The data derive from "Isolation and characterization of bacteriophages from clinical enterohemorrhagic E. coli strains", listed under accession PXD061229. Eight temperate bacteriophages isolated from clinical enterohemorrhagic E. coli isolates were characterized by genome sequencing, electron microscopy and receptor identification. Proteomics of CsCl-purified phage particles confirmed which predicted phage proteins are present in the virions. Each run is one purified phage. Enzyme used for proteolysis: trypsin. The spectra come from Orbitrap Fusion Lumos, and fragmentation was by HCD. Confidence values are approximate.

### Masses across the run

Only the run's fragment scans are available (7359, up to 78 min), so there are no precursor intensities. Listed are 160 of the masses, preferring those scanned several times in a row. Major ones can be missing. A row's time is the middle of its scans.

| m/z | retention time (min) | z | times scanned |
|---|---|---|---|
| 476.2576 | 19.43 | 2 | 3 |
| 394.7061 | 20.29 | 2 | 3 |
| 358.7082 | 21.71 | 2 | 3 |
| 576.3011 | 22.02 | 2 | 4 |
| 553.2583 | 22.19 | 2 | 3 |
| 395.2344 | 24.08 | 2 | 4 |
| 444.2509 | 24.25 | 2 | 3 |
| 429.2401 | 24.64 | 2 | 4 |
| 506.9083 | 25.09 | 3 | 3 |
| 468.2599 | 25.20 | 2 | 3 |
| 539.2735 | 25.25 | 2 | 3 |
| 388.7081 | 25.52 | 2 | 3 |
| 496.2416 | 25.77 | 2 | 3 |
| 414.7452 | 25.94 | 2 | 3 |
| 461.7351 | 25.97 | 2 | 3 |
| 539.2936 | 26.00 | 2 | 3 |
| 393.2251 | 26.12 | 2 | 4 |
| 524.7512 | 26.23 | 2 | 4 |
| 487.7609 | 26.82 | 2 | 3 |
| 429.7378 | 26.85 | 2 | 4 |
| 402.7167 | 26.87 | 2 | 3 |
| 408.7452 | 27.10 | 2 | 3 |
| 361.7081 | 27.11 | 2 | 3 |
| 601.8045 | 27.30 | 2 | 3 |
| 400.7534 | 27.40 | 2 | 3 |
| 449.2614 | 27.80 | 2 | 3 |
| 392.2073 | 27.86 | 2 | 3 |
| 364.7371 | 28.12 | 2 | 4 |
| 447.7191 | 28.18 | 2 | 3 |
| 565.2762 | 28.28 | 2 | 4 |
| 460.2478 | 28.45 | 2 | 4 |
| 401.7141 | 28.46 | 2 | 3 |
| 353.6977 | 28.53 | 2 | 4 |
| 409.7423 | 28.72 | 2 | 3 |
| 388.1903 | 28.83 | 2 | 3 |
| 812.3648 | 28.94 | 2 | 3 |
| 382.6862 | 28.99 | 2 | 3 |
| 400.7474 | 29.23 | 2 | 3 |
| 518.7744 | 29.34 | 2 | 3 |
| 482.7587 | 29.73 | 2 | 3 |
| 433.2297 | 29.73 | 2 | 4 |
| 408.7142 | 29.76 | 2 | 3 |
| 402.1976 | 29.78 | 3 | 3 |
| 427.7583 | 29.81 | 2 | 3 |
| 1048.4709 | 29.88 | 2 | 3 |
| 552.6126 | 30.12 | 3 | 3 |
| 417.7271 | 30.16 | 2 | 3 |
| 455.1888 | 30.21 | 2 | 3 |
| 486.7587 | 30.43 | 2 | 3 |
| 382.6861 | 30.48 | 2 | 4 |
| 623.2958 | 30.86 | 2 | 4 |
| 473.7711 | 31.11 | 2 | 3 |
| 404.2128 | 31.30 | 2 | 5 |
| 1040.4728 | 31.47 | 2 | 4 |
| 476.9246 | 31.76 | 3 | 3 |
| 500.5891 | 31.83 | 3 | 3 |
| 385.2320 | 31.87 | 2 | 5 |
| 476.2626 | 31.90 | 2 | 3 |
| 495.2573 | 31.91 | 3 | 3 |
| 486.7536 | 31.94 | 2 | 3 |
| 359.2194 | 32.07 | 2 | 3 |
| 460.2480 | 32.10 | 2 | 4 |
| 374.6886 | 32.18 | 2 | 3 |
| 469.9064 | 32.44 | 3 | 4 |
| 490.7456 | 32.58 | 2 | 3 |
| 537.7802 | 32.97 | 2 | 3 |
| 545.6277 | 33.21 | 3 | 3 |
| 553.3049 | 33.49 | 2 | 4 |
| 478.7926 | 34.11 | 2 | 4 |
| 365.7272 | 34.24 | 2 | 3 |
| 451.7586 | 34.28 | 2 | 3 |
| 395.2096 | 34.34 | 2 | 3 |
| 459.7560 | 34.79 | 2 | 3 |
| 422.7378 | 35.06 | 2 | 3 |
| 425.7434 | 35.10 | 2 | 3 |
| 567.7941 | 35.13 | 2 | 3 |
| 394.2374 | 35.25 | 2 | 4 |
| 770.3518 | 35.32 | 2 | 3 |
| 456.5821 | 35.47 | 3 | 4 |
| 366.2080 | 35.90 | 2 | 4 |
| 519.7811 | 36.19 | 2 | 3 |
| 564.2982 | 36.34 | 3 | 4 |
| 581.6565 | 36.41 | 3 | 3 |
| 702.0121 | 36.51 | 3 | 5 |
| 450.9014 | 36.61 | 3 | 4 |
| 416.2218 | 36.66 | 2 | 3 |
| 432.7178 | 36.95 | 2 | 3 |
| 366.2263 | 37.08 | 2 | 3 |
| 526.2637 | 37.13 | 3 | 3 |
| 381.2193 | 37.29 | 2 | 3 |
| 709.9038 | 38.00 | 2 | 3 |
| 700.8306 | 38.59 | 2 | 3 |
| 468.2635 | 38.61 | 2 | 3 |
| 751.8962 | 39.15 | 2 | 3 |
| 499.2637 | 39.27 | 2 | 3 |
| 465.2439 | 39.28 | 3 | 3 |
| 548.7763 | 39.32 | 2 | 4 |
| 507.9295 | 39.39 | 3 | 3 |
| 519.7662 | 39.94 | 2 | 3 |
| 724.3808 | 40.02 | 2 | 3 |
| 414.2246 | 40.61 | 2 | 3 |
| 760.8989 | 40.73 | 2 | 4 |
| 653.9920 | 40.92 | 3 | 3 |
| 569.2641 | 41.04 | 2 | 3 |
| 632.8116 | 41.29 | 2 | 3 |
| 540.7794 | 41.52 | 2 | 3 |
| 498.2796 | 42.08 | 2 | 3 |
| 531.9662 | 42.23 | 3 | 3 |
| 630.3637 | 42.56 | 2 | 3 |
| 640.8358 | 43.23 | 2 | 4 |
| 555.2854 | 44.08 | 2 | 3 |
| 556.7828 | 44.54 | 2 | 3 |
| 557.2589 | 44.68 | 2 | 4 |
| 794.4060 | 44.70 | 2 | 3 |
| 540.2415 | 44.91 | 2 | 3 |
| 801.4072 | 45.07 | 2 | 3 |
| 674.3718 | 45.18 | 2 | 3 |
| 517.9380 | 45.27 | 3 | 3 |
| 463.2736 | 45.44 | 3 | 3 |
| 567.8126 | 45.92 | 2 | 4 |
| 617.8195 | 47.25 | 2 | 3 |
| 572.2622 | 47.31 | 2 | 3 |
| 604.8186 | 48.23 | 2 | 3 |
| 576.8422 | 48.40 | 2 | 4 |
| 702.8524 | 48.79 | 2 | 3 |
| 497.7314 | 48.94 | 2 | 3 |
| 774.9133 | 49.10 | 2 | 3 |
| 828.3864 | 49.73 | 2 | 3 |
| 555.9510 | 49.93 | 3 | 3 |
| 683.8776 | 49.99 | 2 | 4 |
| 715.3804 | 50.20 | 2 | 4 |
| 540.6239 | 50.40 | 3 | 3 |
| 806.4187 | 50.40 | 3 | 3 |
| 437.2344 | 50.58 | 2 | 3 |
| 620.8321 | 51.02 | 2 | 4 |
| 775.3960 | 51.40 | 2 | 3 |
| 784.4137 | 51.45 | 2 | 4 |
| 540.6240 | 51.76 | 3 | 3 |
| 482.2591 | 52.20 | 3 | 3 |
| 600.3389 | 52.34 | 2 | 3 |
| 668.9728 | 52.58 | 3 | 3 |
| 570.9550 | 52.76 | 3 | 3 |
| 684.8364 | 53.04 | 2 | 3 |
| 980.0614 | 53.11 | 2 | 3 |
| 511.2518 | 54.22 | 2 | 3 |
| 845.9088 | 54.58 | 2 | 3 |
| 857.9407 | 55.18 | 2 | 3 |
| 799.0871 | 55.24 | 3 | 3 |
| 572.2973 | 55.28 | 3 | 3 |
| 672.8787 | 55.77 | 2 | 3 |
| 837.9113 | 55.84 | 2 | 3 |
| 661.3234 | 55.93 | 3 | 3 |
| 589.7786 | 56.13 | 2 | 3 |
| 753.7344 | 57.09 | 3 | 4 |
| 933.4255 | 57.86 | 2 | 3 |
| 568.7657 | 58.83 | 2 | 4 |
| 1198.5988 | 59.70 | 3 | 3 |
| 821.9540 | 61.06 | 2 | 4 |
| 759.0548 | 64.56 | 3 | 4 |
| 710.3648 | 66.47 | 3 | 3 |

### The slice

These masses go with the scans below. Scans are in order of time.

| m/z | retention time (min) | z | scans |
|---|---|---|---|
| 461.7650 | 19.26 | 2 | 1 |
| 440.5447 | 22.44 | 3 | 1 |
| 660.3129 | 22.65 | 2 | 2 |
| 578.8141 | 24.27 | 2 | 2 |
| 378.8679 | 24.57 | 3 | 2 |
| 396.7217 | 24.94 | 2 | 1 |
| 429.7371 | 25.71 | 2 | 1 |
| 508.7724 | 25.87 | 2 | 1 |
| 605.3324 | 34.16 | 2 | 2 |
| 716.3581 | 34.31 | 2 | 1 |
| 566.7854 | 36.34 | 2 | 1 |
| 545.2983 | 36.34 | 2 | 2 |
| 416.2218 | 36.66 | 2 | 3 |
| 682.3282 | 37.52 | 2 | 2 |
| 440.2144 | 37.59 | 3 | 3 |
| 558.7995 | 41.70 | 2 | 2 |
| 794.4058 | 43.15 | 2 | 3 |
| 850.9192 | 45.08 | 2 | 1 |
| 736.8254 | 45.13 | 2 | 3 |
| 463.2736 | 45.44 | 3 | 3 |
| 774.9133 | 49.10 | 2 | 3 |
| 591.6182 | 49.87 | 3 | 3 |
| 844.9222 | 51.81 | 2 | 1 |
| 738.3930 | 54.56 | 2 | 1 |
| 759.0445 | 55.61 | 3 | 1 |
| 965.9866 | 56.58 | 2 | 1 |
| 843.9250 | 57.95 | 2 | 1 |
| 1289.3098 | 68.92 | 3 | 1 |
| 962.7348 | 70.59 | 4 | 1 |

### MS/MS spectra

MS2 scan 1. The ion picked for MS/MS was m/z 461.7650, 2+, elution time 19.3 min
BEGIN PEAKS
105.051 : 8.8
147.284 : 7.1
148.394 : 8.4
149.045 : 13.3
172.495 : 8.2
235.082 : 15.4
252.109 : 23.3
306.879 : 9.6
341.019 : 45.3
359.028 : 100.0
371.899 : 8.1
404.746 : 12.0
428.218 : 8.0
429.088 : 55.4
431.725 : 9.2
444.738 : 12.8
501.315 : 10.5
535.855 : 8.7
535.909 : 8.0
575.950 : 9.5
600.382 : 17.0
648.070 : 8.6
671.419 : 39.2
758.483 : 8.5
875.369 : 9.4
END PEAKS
Peak identities: 235.082 = b2-NH3, 252.109 = b2, 404.746 = y7 2+, 501.315 = y4, 600.382 = y5, 671.419 = y6
Proposed peptide: NHAVVINR
Estimated confidence: 0.99

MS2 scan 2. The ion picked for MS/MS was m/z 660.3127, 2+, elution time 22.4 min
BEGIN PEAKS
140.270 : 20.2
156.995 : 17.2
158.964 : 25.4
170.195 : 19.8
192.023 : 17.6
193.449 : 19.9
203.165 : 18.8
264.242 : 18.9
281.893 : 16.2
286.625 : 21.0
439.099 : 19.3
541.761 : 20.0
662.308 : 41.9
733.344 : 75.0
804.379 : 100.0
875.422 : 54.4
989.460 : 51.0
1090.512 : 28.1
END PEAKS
Peak identities: 662.308 = y6, 733.344 = y7, 804.379 = y8, 875.422 = y9, 989.460 = y10, 1090.512 = y11
Proposed peptide: ASATNAAASAEEAR
Estimated confidence: 0.90

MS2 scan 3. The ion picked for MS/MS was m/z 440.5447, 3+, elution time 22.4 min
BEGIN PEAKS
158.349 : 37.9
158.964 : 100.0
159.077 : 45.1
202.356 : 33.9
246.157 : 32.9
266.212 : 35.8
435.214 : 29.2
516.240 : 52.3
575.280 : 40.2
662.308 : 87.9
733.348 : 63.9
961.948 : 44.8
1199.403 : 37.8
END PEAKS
Peak identities: 159.077 = b2, 246.157 = y2, 516.240 = b6, 575.280 = y5, 662.308 = y6, 733.348 = y7
Proposed peptide: ASATNAAASAEEAR
Estimated confidence: 0.90

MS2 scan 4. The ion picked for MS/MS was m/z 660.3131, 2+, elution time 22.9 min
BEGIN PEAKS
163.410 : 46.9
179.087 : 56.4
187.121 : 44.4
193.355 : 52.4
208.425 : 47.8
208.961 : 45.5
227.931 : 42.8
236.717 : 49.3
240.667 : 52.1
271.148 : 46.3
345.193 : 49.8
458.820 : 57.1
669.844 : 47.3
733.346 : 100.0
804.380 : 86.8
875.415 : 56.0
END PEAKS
Same precursor as scan 2. Recurring here: that scan's y7, y8 and y9.
Peak identities: 733.346 = y7, 804.380 = y8, 875.415 = y9
Proposed peptide: ASATNAAASAEEAR
Estimated confidence: 0.60

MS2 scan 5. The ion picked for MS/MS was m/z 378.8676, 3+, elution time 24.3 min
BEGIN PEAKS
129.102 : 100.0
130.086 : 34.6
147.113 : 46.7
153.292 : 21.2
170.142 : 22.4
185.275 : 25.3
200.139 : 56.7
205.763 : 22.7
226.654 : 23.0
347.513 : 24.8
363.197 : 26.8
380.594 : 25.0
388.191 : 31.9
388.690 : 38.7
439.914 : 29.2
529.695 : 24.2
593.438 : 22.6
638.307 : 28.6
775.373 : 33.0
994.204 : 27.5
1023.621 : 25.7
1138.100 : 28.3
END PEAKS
Peak identities: none made
Proposed peptide: none found

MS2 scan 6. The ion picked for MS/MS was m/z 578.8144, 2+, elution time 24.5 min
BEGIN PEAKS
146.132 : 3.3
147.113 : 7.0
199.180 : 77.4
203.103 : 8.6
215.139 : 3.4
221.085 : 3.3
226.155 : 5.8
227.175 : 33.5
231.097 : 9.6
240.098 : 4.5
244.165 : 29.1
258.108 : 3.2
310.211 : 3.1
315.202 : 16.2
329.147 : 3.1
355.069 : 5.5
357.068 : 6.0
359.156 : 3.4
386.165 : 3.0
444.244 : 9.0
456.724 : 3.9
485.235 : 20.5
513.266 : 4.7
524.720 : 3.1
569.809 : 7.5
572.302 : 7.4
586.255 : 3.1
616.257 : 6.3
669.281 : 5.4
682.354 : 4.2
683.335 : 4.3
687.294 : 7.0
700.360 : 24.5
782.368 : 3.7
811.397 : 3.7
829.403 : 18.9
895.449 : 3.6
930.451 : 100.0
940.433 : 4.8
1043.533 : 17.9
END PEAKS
Peak identities: 147.113 = y1, 199.180 = a2, 203.103 = internal-TE-CO, 215.139 = internal-LT, 226.155 = y2-H2O, 227.175 = b2, 231.097 = internal-TE, 240.098 = internal-EQ-H2O, 244.165 = y2, 258.108 = internal-EQ, 310.211 = b3-H2O, 315.202 = y3, 329.147 = internal-QEA, 359.156 = internal-TEQ, 386.165 = internal-EQQ, 444.244 = y4, 456.724 = y8-H2O 2+, 513.266 = y9-H2O 2+, 569.809 = p-H2O 2+, 572.302 = y5, 682.354 = y6-H2O, 683.335 = y6-NH3, 700.360 = y6, 811.397 = y7-H2O, 829.403 = y7, 895.449 = b8-H2O, 930.451 = y8, 1043.533 = y9
Proposed peptide: ILTEQQEAPK
Estimated confidence: 0.99

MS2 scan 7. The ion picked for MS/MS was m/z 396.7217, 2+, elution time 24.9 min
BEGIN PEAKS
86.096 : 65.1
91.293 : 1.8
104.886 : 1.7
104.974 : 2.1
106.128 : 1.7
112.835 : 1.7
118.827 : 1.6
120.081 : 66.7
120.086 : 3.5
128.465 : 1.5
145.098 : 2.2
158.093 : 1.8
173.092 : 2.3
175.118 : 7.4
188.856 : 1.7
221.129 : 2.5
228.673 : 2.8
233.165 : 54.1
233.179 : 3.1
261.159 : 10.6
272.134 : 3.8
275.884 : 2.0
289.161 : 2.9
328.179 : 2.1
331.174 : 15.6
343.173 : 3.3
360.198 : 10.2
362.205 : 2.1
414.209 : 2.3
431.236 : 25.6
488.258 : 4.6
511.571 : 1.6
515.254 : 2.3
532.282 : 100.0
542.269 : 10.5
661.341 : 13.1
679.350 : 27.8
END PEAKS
Peak identities: 86.096 = L/I immonium, 120.081 = F immonium, 145.098 = internal-TA-CO, 158.093 = y1-NH3, 173.092 = internal-TA, 175.118 = y1, 233.165 = a2, 261.159 = b2, 272.134 = y2-NH3, 289.161 = y2, 331.174 = y6-H2O 2+, 343.173 = y3-NH3, 360.198 = y3, 362.205 = b3, 414.209 = y4-NH3, 431.236 = y4, 515.254 = y5-NH3, 532.282 = y5, 661.341 = y6-H2O, 679.350 = y6
Proposed peptide: LFTAANR
Estimated confidence: 0.99

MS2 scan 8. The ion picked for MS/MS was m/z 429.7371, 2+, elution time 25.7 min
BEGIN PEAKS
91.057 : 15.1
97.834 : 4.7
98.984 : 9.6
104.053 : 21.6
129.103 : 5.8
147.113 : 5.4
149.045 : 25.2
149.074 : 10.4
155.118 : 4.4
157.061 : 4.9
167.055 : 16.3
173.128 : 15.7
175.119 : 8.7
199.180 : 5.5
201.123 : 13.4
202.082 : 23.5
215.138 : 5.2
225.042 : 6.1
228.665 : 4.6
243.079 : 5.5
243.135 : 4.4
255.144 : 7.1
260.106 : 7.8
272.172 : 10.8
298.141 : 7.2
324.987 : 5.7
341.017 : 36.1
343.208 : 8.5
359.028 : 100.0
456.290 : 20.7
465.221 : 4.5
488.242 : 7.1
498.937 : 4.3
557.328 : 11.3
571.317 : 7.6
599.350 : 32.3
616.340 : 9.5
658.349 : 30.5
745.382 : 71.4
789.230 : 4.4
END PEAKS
Peak identities: 173.128 = a2, 175.119 = y1, 201.123 = b2, 255.144 = y2-NH3, 272.172 = y2, 343.208 = y3, 456.290 = y4, 571.317 = y5, 658.349 = y6, 745.382 = y7
Proposed peptide: ISSDLAPR
Estimated confidence: 0.99

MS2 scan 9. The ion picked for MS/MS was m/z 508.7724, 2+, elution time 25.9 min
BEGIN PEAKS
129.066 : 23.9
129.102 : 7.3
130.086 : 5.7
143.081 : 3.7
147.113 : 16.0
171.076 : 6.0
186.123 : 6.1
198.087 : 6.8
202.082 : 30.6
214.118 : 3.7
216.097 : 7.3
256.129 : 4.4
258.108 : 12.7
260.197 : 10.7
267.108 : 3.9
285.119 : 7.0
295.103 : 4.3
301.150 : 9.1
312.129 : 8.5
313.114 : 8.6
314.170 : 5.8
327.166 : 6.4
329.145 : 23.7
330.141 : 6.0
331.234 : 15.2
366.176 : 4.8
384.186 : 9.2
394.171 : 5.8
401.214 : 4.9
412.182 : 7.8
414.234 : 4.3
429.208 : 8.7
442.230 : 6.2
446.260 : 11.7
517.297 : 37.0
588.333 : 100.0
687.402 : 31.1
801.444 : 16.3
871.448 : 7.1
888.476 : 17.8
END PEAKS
Peak identities: 129.066 = b2, 129.102 = y1-H2O, 130.086 = y1-NH3, 143.081 = internal-AA, 147.113 = y1, 186.123 = internal-NV-CO, 198.087 = b3-H2O, 202.082 = internal-SN, 214.118 = internal-NV, 216.097 = b3, 258.108 = internal-AAD, 260.197 = y2, 301.150 = internal-SNV, 312.129 = b4-H2O, 313.114 = b4-NH3, 329.145 = internal-AADA, 330.141 = b4, 331.234 = y3, 401.214 = a5, 412.182 = b5-NH3, 429.208 = b5, 446.260 = y4, 517.297 = y5, 588.333 = y6, 687.402 = y7, 801.444 = y8, 871.448 = y9-NH3, 888.476 = y9
Proposed peptide: GASNVAADAIK
Estimated confidence: 0.99

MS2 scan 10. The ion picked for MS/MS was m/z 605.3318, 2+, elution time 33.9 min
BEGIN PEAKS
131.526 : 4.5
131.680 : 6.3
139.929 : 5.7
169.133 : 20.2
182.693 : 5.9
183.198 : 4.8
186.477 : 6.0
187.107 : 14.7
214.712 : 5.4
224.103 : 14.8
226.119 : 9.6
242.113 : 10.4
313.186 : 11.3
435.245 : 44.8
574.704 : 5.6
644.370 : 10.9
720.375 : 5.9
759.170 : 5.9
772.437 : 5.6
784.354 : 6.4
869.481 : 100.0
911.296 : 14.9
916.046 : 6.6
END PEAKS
Peak identities: 224.103 = b3-H2O, 226.119 = internal-PQ, 242.113 = b3, 435.245 = y8 2+, 644.370 = y6, 772.437 = y7, 869.481 = y8
Proposed peptide: GSPVPQVEAVAR
Estimated confidence: 0.90

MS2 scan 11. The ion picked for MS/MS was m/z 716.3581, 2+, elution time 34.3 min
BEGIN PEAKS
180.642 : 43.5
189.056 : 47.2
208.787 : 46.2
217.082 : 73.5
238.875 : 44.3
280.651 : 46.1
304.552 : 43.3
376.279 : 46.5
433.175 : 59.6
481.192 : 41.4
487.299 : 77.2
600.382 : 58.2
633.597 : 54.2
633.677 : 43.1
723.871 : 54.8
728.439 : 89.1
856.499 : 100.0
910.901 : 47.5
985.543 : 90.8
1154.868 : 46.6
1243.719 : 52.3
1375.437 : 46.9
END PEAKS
Peak identities: 217.082 = b2, 487.299 = y4, 600.382 = y5, 728.439 = y6, 856.499 = y7, 985.543 = y8
Proposed peptide: TDTEEQQLQAIR
Estimated confidence: 0.99

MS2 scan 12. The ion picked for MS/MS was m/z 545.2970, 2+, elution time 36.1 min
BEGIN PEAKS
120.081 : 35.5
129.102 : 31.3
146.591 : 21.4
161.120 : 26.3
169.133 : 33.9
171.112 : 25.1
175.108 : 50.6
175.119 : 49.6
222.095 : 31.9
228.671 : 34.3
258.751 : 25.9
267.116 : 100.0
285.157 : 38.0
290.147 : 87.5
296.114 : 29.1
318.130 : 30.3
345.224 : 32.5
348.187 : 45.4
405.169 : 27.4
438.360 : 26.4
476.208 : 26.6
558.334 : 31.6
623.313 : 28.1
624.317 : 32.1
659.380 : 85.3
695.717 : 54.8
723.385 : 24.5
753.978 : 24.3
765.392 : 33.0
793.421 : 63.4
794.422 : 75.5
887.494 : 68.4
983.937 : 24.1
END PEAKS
Peak identities: 175.108 = a2, 175.119 = y1, 285.157 = internal-NIG, 318.130 = b3, 345.224 = y3, 558.334 = y5, 659.380 = y6, 887.494 = y8
Proposed peptide: TTDLTVNIGR
Estimated confidence: 0.99

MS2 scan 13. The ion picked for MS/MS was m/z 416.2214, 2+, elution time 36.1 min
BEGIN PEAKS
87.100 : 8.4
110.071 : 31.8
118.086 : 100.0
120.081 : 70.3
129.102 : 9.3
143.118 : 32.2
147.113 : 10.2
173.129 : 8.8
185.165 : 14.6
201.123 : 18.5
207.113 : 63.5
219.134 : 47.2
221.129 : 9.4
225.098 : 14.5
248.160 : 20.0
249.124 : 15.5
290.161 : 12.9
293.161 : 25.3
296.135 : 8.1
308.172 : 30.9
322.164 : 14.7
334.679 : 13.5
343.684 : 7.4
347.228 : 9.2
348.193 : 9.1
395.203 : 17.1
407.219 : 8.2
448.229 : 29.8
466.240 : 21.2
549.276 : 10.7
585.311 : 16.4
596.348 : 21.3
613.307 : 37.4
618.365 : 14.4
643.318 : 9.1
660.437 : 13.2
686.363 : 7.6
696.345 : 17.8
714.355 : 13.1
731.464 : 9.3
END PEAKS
Peak identities: 110.071 = H immonium, 118.086 = y1, 120.081 = F immonium, 143.118 = a2, 201.123 = y2-H2O, 219.134 = y2, 221.129 = internal-FT-CO, 225.098 = internal-HS, 249.124 = internal-FT, 290.161 = b3-H2O, 296.135 = internal-HSA, 308.172 = b3, 322.164 = y6-H2O 2+, 348.193 = y3-H2O, 395.203 = b4, 407.219 = p-H2O 2+, 448.229 = b5-H2O, 466.240 = b5, 585.311 = a6, 613.307 = b6, 643.318 = y6-H2O, 686.363 = a7, 696.345 = b7-H2O, 714.355 = b7
Proposed peptide: GLHSAFTV
Estimated confidence: 0.99

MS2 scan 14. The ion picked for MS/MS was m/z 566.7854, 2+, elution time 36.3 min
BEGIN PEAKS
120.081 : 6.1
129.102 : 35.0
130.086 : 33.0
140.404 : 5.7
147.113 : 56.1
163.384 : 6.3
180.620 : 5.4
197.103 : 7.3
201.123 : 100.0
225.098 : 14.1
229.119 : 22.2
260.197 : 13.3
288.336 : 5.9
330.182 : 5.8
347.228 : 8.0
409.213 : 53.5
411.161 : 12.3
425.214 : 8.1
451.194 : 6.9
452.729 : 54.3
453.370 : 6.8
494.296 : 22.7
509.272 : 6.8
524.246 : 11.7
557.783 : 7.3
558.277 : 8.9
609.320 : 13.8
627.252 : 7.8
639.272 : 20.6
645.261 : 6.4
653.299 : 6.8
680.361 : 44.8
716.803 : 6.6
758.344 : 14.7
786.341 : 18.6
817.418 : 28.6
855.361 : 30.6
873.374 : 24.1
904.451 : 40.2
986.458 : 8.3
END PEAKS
Peak identities: 120.081 = F immonium, 129.102 = y1-H2O, 130.086 = y1-NH3, 147.113 = y1, 197.103 = internal-SH-CO, 201.123 = a2, 225.098 = internal-SH, 229.119 = b2, 260.197 = y2, 347.228 = y3, 409.213 = y7 2+, 411.161 = internal-SHAD, 452.729 = y8 2+, 494.296 = y4, 509.272 = y9 2+, 524.246 = b5, 557.783 = p-H2O 2+, 558.277 = p-NH3 2+, 609.320 = y5, 639.272 = b6, 680.361 = y6, 758.344 = a7, 786.341 = b7, 817.418 = y7, 855.361 = b8-H2O, 873.374 = b8, 904.451 = y8, 986.458 = b9
Proposed peptide: DLSHADFSLK
Estimated confidence: 0.99

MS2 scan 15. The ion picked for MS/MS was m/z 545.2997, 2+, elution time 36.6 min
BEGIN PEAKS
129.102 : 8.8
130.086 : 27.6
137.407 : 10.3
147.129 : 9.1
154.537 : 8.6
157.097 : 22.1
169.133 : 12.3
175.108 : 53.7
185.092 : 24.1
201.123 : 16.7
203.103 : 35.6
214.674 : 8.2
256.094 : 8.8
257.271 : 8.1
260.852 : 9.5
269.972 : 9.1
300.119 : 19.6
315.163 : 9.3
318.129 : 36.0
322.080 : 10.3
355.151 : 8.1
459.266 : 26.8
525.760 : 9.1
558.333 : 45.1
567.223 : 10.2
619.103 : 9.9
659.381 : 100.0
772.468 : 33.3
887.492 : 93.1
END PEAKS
Same precursor as scan 12. Recurring here: that scan's b3, y5, y6 and y8.
Peak identities: 175.108 = a2, 185.092 = b2-H2O, 201.123 = internal-TV, 203.103 = b2, 300.119 = b3-H2O, 315.163 = internal-TVN, 318.129 = b3, 459.266 = y4, 558.333 = y5, 659.381 = y6, 772.468 = y7, 887.492 = y8
Proposed peptide: TTDLTVNIGR
Estimated confidence: 0.99

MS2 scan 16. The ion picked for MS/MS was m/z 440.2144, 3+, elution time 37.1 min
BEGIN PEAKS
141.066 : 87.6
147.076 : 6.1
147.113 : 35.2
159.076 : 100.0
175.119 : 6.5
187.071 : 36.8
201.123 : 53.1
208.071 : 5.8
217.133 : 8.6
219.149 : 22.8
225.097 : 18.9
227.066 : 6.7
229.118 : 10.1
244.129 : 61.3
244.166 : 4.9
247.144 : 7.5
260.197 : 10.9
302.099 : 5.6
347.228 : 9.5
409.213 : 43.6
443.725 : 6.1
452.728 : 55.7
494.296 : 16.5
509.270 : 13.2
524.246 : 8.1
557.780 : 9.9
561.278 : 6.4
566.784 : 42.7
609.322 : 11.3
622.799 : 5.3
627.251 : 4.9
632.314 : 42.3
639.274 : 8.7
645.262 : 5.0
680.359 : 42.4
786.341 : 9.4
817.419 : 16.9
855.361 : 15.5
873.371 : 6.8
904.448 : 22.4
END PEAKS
Compared with scan 14, this peptide measures about 186.07 Da heavier. Shared peaks include that scan's y4, y5, y6, y7, y7 2+, y8, y8 2+ and y9 2+.
Peak identities: 147.113 = y1, 159.076 = a2, 187.071 = b2, 201.123 = internal-LS, 225.097 = internal-SH, 229.118 = internal-DL, 260.197 = y2, 302.099 = b3, 347.228 = y3, 409.213 = y7 2+, 443.725 = y8-H2O 2+, 452.728 = y8 2+, 494.296 = y4, 509.270 = y9 2+, 557.780 = y10-H2O 2+, 566.784 = y10 2+, 609.322 = y5, 639.274 = b6, 680.359 = y6, 817.419 = y7, 904.448 = y8
Proposed peptide: GEDLSHADFSLK
Estimated confidence: 0.99

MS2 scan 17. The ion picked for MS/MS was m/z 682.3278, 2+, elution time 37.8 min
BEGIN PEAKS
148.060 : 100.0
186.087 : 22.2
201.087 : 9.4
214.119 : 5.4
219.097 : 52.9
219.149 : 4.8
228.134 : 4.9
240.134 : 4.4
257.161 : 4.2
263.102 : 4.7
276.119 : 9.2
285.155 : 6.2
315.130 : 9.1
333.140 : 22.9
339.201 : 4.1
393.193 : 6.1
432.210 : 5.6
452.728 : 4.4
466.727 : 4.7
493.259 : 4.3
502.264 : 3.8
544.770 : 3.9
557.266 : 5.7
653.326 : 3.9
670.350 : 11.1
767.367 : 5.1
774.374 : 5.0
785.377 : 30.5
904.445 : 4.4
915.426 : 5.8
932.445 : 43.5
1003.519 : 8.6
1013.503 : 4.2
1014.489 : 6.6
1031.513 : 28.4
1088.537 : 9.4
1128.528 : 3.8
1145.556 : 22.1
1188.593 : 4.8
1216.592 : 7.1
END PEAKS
Peak identities: 148.060 = y1, 186.087 = internal-GQ, 201.087 = y2-H2O, 214.119 = internal-VGG, 219.097 = y2, 228.134 = internal-NL, 240.134 = b2-H2O, 263.102 = internal-DF, 276.119 = y3, 285.155 = internal-VGGA, 315.130 = y4-H2O, 333.140 = y4, 393.193 = b7 2+, 432.210 = y5, 466.727 = b8 2+, 544.770 = b10 2+, 557.266 = b5, 653.326 = b6-NH3, 670.350 = b6, 767.367 = b7-H2O, 785.377 = b7, 904.445 = a8, 915.426 = b8-NH3, 932.445 = b8, 1003.519 = a9, 1013.503 = b9-H2O, 1014.489 = b9-NH3, 1031.513 = b9, 1088.537 = b10, 1128.528 = b11-NH3, 1145.556 = b11, 1188.593 = a12, 1216.592 = b12
Proposed peptide: KEGQNLDFVGGAE
Estimated confidence: 0.99

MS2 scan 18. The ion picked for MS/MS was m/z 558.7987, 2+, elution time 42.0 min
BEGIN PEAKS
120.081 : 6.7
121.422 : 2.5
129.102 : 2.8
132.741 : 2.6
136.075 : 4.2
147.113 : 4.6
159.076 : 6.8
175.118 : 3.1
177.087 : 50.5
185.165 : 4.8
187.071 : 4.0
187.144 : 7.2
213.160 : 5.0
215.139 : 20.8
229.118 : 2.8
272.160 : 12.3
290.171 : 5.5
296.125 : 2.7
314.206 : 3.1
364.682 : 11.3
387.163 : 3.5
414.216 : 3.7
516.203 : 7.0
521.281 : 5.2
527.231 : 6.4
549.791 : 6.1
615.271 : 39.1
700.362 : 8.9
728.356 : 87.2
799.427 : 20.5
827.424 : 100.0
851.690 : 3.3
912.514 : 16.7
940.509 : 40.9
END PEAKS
Peak identities: 159.076 = y2-H2O, 177.087 = y2, 185.165 = internal-VI-CO, 187.144 = internal-LT-CO, 213.160 = internal-VI, 215.139 = internal-LT, 229.118 = internal-EV, 272.160 = y3-H2O, 290.171 = y3, 314.206 = internal-VLT, 364.682 = b6 2+, 387.163 = b3, 414.216 = b7 2+, 516.203 = b4, 521.281 = b9 2+, 549.791 = p-H2O 2+, 615.271 = b5, 700.362 = a6, 728.356 = b6, 799.427 = a7, 827.424 = b7, 912.514 = a8, 940.509 = b8
Proposed peptide: RDDEVIVLTG
Estimated confidence: 0.99

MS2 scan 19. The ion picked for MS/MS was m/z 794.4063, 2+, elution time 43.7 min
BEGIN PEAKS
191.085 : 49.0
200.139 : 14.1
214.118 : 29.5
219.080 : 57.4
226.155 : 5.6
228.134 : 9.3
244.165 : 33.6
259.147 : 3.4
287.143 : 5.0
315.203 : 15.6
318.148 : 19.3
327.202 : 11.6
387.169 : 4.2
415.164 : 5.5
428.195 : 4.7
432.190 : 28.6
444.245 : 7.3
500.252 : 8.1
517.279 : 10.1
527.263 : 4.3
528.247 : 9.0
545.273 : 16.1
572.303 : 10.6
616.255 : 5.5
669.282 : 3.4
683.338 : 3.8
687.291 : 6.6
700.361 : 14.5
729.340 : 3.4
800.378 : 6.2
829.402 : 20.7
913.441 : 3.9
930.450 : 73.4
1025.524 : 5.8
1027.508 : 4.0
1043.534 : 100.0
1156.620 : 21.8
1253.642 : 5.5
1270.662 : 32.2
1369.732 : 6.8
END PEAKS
Compared with scan 6, the neutral mass is about 431.18 Da heavier. Shared peaks include scan 6's y2, y3, y4, y5, y6, y7, y8 and y9.
Peak identities: 191.085 = a2, 200.139 = internal-NI-CO, 214.118 = internal-VN, 219.080 = b2, 226.155 = y2-H2O, 228.134 = internal-NI, 244.165 = y2, 315.203 = y3, 318.148 = b3, 327.202 = internal-VNI, 415.164 = b4-NH3, 432.190 = b4, 444.245 = y4, 517.279 = a5, 527.263 = b5-H2O, 528.247 = b5-NH3, 545.273 = b5, 572.303 = y5, 683.338 = y6-NH3, 700.361 = y6, 829.402 = y7, 930.450 = y8, 1025.524 = y9-H2O, 1043.534 = y9, 1156.620 = y10, 1253.642 = y11-NH3, 1270.662 = y11, 1369.732 = y12
Proposed peptide: SMVNILTEQQEAPK
Estimated confidence: 0.99

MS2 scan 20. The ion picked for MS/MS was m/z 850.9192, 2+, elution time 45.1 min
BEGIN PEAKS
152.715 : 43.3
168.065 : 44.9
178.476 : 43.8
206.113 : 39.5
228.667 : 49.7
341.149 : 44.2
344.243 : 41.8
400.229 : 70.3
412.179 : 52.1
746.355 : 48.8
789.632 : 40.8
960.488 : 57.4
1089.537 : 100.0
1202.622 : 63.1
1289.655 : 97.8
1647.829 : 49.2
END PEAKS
Peak identities: 341.149 = b4, 400.229 = y4, 412.179 = b5, 746.355 = y7, 960.488 = y9, 1089.537 = y10, 1202.622 = y11, 1289.655 = y12
Proposed peptide: PDAGASLETLSC[+57.0215]VPGAR
Estimated confidence: 0.70
Competing matches: PDAGASLETISC[+57.0215]VPGAR (0.20)

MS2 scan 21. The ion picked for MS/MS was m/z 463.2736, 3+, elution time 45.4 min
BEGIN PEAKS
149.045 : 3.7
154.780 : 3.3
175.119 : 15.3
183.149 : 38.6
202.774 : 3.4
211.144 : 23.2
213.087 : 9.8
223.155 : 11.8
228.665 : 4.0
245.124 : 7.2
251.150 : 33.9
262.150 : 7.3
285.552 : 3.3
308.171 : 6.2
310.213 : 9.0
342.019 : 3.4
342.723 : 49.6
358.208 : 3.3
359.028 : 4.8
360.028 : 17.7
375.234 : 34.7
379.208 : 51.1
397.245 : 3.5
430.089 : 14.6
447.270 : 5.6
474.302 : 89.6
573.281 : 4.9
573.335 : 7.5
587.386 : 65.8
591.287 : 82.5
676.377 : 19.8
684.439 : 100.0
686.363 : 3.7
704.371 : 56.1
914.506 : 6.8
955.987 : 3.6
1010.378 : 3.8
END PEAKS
Peak identities: 175.119 = y1, 183.149 = internal-LP-CO, 211.144 = internal-LP, 213.087 = internal-PD, 223.155 = a2, 245.124 = y2-NH3, 251.150 = b2, 262.150 = y2, 308.171 = b3, 310.213 = internal-PLV, 342.723 = y6 2+, 358.208 = y3-NH3, 375.234 = y3, 379.208 = b4, 474.302 = y4, 573.281 = b6-H2O, 587.386 = y5, 591.287 = b6, 676.377 = a7, 684.439 = y6, 686.363 = b7-H2O, 704.371 = b7, 914.506 = b9
Proposed peptide: HLGAPDLPLVISR
Estimated confidence: 0.99

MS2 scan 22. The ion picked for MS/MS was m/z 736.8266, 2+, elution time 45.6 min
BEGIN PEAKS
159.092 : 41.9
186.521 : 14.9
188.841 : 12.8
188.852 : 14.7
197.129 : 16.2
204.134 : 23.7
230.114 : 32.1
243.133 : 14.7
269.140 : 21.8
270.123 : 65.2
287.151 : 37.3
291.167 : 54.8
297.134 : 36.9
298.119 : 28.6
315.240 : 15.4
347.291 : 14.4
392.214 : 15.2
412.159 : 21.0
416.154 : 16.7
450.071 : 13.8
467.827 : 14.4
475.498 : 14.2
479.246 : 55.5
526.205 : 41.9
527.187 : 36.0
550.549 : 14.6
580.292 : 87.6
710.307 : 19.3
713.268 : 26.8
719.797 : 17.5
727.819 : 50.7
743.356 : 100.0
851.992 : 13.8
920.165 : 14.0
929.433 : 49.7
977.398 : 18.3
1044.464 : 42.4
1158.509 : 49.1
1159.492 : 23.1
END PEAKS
Peak identities: 159.092 = W immonium, 204.134 = y2, 287.151 = a2, 291.167 = y3, 297.134 = b2-H2O, 298.119 = b2-NH3, 392.214 = y4, 412.159 = b3-NH3, 416.154 = internal-WND, 479.246 = y5, 526.205 = b4-H2O, 527.187 = b4-NH3, 580.292 = y6, 713.268 = b5-NH3, 727.819 = p-H2O 2+, 743.356 = y7, 929.433 = y8, 1044.464 = y9, 1158.509 = y10
Proposed peptide: QWNDWYTSTSGK
Estimated confidence: 0.99

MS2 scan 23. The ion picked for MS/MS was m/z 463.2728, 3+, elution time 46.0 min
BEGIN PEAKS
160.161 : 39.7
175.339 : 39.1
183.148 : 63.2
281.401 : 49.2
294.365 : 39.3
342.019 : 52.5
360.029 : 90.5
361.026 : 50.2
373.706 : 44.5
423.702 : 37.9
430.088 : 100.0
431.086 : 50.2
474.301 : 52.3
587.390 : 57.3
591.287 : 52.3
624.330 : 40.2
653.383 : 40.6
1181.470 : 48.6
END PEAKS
Same precursor as scan 21. Recurring here: scan 21's b6, y4 and y5.
Peak identities: 474.301 = y4, 587.390 = y5, 591.287 = b6
Proposed peptide: HLGAPDLPLVISR
Estimated confidence: 0.90

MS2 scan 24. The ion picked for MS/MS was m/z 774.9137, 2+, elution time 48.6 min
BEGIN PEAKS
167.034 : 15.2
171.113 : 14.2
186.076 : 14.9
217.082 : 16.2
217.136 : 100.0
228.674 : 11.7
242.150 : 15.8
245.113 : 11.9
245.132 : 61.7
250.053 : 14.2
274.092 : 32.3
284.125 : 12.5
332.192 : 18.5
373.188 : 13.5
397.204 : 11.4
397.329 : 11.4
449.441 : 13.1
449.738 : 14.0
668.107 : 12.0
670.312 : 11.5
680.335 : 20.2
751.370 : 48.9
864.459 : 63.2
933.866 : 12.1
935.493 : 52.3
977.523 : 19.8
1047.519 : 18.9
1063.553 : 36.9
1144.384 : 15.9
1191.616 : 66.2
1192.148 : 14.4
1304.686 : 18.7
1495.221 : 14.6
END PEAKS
Peak identities: 171.113 = internal-LG, 217.136 = a2, 242.150 = internal-LGA, 245.132 = b2, 332.192 = y3, 680.335 = y6, 751.370 = y7, 864.459 = y8, 935.493 = y9, 1063.553 = y10, 1191.616 = y12, 1304.686 = y13
Proposed peptide: MLLGAQALANAYGQK
Estimated confidence: 0.99

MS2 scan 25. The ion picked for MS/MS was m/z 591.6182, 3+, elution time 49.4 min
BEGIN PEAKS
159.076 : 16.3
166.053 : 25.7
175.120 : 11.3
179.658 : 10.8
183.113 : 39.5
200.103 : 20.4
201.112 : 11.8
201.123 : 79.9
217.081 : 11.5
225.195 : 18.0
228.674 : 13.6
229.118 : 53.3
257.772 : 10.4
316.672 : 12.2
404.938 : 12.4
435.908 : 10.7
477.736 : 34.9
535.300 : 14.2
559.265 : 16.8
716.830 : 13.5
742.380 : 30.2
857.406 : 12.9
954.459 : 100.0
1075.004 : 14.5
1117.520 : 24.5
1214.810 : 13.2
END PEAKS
Peak identities: 175.120 = y1, 200.103 = internal-AQ, 201.123 = a2, 229.118 = b2, 477.736 = y7 2+, 559.265 = y8 2+, 742.380 = y5, 857.406 = y6, 954.459 = y7, 1117.520 = y8
Proposed peptide: EVLDAQYPDWHMLR
Estimated confidence: 0.90

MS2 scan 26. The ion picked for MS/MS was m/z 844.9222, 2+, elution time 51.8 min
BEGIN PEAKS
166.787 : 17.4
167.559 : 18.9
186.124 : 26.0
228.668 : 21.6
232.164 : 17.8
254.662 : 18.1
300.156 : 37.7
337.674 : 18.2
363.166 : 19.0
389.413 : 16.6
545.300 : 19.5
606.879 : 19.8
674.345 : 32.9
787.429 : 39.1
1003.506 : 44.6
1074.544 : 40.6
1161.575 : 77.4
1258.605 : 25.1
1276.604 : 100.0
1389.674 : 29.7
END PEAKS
Peak identities: 300.156 = b3, 545.300 = y4, 674.345 = y5, 787.429 = y6, 1003.506 = y8, 1074.544 = y9, 1161.575 = y10, 1258.605 = y11-H2O, 1276.604 = y11, 1389.674 = y12
Proposed peptide: ADIIDSASEIEELQR
Estimated confidence: 0.50
Competing matches: ADLIDSASEIEELQR (0.50)

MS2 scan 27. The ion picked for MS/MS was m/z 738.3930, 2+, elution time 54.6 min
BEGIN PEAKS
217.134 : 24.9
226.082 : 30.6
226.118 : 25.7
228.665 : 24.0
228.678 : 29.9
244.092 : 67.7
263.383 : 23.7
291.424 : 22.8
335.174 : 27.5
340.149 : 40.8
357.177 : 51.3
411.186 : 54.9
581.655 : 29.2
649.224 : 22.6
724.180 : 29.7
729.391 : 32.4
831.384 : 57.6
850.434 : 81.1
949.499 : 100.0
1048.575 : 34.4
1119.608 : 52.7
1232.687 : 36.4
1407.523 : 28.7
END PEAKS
Peak identities: 226.082 = b2-H2O, 244.092 = b2, 335.174 = y3, 340.149 = b3-NH3, 357.177 = b3, 411.186 = b4-NH3, 729.391 = p-H2O 2+, 850.434 = y8, 949.499 = y9, 1048.575 = y10, 1119.608 = y11, 1232.687 = y12
Proposed peptide: QDLAVVSTLVDGMK
Estimated confidence: 0.90

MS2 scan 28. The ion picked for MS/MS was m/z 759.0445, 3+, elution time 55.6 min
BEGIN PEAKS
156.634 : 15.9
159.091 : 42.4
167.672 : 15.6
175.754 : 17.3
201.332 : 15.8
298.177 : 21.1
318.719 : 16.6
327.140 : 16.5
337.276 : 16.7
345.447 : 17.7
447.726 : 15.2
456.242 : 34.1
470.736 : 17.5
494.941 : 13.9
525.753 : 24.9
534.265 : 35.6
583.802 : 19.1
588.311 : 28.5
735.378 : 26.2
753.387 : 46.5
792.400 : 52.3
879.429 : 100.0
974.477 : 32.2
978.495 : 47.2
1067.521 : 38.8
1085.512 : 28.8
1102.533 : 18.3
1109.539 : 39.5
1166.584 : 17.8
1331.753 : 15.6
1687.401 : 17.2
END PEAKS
Peak identities: 159.091 = W immonium, 588.311 = y5, 735.378 = y6, 753.387 = b8, 792.400 = y7, 879.429 = y8, 978.495 = y9, 1067.521 = b10, 1109.539 = y10, 1166.584 = b11
Proposed peptide: LPAATGQNWQVMVSGFGQVER
Estimated confidence: 0.90

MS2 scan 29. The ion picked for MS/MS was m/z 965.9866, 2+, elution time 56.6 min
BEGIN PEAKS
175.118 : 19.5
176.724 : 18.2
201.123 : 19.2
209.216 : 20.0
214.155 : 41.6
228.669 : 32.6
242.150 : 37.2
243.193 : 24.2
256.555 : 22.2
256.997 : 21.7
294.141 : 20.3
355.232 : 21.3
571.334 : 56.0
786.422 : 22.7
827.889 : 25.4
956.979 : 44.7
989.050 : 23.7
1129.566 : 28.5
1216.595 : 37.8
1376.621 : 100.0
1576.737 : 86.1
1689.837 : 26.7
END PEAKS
Peak identities: 175.118 = y1, 201.123 = internal-LS, 214.155 = a2, 242.150 = b2, 355.232 = b3, 571.334 = y4, 786.422 = y6, 956.979 = p-H2O 2+, 1129.566 = y9, 1216.595 = y10, 1376.621 = y11, 1576.737 = y13, 1689.837 = y14
Proposed peptide: QLLSLC[+57.0215]SDIDSQPLWR
Estimated confidence: 0.99

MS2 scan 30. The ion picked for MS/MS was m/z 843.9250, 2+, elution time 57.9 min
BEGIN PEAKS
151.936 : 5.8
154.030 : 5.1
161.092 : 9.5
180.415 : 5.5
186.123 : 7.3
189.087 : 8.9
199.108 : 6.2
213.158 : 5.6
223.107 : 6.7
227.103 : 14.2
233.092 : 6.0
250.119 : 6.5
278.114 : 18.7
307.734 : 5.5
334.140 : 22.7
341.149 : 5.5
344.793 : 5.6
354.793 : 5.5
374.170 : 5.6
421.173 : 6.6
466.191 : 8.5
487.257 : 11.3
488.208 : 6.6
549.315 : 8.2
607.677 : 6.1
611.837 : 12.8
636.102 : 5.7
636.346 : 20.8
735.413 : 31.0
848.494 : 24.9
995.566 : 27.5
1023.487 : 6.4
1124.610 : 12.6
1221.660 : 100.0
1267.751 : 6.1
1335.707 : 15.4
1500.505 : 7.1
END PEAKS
Peak identities: 161.092 = a2, 189.087 = b2, 199.108 = internal-PE-CO, 213.158 = internal-LV, 227.103 = internal-PE, 250.119 = internal-YN-CO, 278.114 = internal-YN, 334.140 = b3-H2O, 374.170 = internal-PEF, 466.191 = b4, 487.257 = internal-PEFL, 549.315 = y4, 636.346 = y5, 735.413 = y6, 848.494 = y7, 995.566 = y8, 1124.610 = y9, 1221.660 = y10, 1335.707 = y11
Proposed peptide: TSYNPEFLVSNFIR
Estimated confidence: 0.99

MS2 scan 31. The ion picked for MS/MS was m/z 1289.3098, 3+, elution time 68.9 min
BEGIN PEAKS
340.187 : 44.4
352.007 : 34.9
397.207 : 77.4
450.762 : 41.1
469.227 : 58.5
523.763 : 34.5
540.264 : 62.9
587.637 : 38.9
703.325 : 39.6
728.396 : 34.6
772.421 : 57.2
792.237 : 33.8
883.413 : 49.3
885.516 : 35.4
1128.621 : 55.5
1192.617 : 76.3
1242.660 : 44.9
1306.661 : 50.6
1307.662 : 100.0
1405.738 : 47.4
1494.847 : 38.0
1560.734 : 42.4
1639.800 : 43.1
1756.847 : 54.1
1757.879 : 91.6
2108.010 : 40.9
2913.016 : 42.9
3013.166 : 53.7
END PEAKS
Peak identities: 340.187 = b3, 397.207 = internal-PEAV, 469.227 = internal-PLEE, 540.264 = internal-PLEEA, 703.325 = internal-PLEEAY, 772.421 = b7, 883.413 = y6, 885.516 = b8, 1128.621 = y9-CH4SO, 1192.617 = y9, 1242.660 = y10-CH4SO, 1306.661 = y10, 1307.662 = y10 M+1, 1405.738 = y11, 1560.734 = b14, 1639.800 = y13, 1756.847 = b16, 2108.010 = y17
Proposed peptide: IPEAVYVLTQDDDTPVPLEEAYVNPLVDWM[+15.9949]LFR isolated at M+2
Estimated confidence: 0.85

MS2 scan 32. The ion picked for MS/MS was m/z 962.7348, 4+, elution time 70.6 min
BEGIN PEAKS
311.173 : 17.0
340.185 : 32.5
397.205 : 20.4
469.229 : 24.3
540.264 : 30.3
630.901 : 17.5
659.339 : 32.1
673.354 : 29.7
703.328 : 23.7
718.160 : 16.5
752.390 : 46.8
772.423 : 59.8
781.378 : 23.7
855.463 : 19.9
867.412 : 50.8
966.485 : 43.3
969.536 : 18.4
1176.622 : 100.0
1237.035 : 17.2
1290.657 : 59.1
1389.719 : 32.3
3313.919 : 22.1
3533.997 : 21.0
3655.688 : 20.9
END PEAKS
Peak identities: 311.173 = internal-VNP, 340.185 = b3, 397.205 = internal-PEAV, 469.229 = internal-PLEE, 540.264 = internal-PLEEA, 659.339 = internal-PEAVYV, 673.354 = b6, 703.328 = internal-PLEEAY, 752.390 = y5, 772.423 = b7, 867.412 = y6, 966.485 = y7, 1176.622 = y9, 1290.657 = y10, 1389.719 = y11
Proposed peptide: IPEAVYVLTQDDDTPVPLEEAYVNPLVDWMLFR
Estimated confidence: 0.90

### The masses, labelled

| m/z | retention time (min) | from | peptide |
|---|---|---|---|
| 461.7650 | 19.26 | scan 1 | NHAVVINR |
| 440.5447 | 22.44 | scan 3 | ASATNAAASAEEAR |
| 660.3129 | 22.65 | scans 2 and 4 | ASATNAAASAEEAR |
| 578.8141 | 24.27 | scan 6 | ILTEQQEAPK |
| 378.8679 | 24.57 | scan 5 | no label |
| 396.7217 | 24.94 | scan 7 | LFTAANR |
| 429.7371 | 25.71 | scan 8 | ISSDLAPR |
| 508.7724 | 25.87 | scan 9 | GASNVAADAIK |
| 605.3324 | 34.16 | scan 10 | GSPVPQVEAVAR |
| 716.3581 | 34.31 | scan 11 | TDTEEQQLQAIR |
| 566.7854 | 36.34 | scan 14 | DLSHADFSLK |
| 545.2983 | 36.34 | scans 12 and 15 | TTDLTVNIGR |
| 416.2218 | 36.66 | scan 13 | GLHSAFTV |
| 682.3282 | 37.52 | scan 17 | KEGQNLDFVGGAE |
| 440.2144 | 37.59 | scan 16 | GEDLSHADFSLK |
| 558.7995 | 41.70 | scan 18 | RDDEVIVLTG |
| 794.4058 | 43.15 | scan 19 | SMVNILTEQQEAPK |
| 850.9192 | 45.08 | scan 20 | PDAGASLETLSC[+57.0215]VPGAR (I or L uncertain) |
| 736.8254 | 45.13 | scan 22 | QWNDWYTSTSGK |
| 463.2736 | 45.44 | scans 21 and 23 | HLGAPDLPLVISR |
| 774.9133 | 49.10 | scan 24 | MLLGAQALANAYGQK |
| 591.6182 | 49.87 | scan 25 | EVLDAQYPDWHMLR |
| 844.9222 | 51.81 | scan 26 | ADIIDSASEIEELQR (I or L uncertain) |
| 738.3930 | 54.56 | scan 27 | QDLAVVSTLVDGMK |
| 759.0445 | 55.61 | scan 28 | LPAATGQNWQVMVSGFGQVER |
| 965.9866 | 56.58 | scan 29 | QLLSLC[+57.0215]SDIDSQPLWR |
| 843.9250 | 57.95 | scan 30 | TSYNPEFLVSNFIR |
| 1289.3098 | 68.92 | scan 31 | IPEAVYVLTQDDDTPVPLEEAYVNPLVDWM[+15.9949]LFR isolated at M+2 |
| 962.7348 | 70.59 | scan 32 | IPEAVYVLTQDDDTPVPLEEAYVNPLVDWMLFR |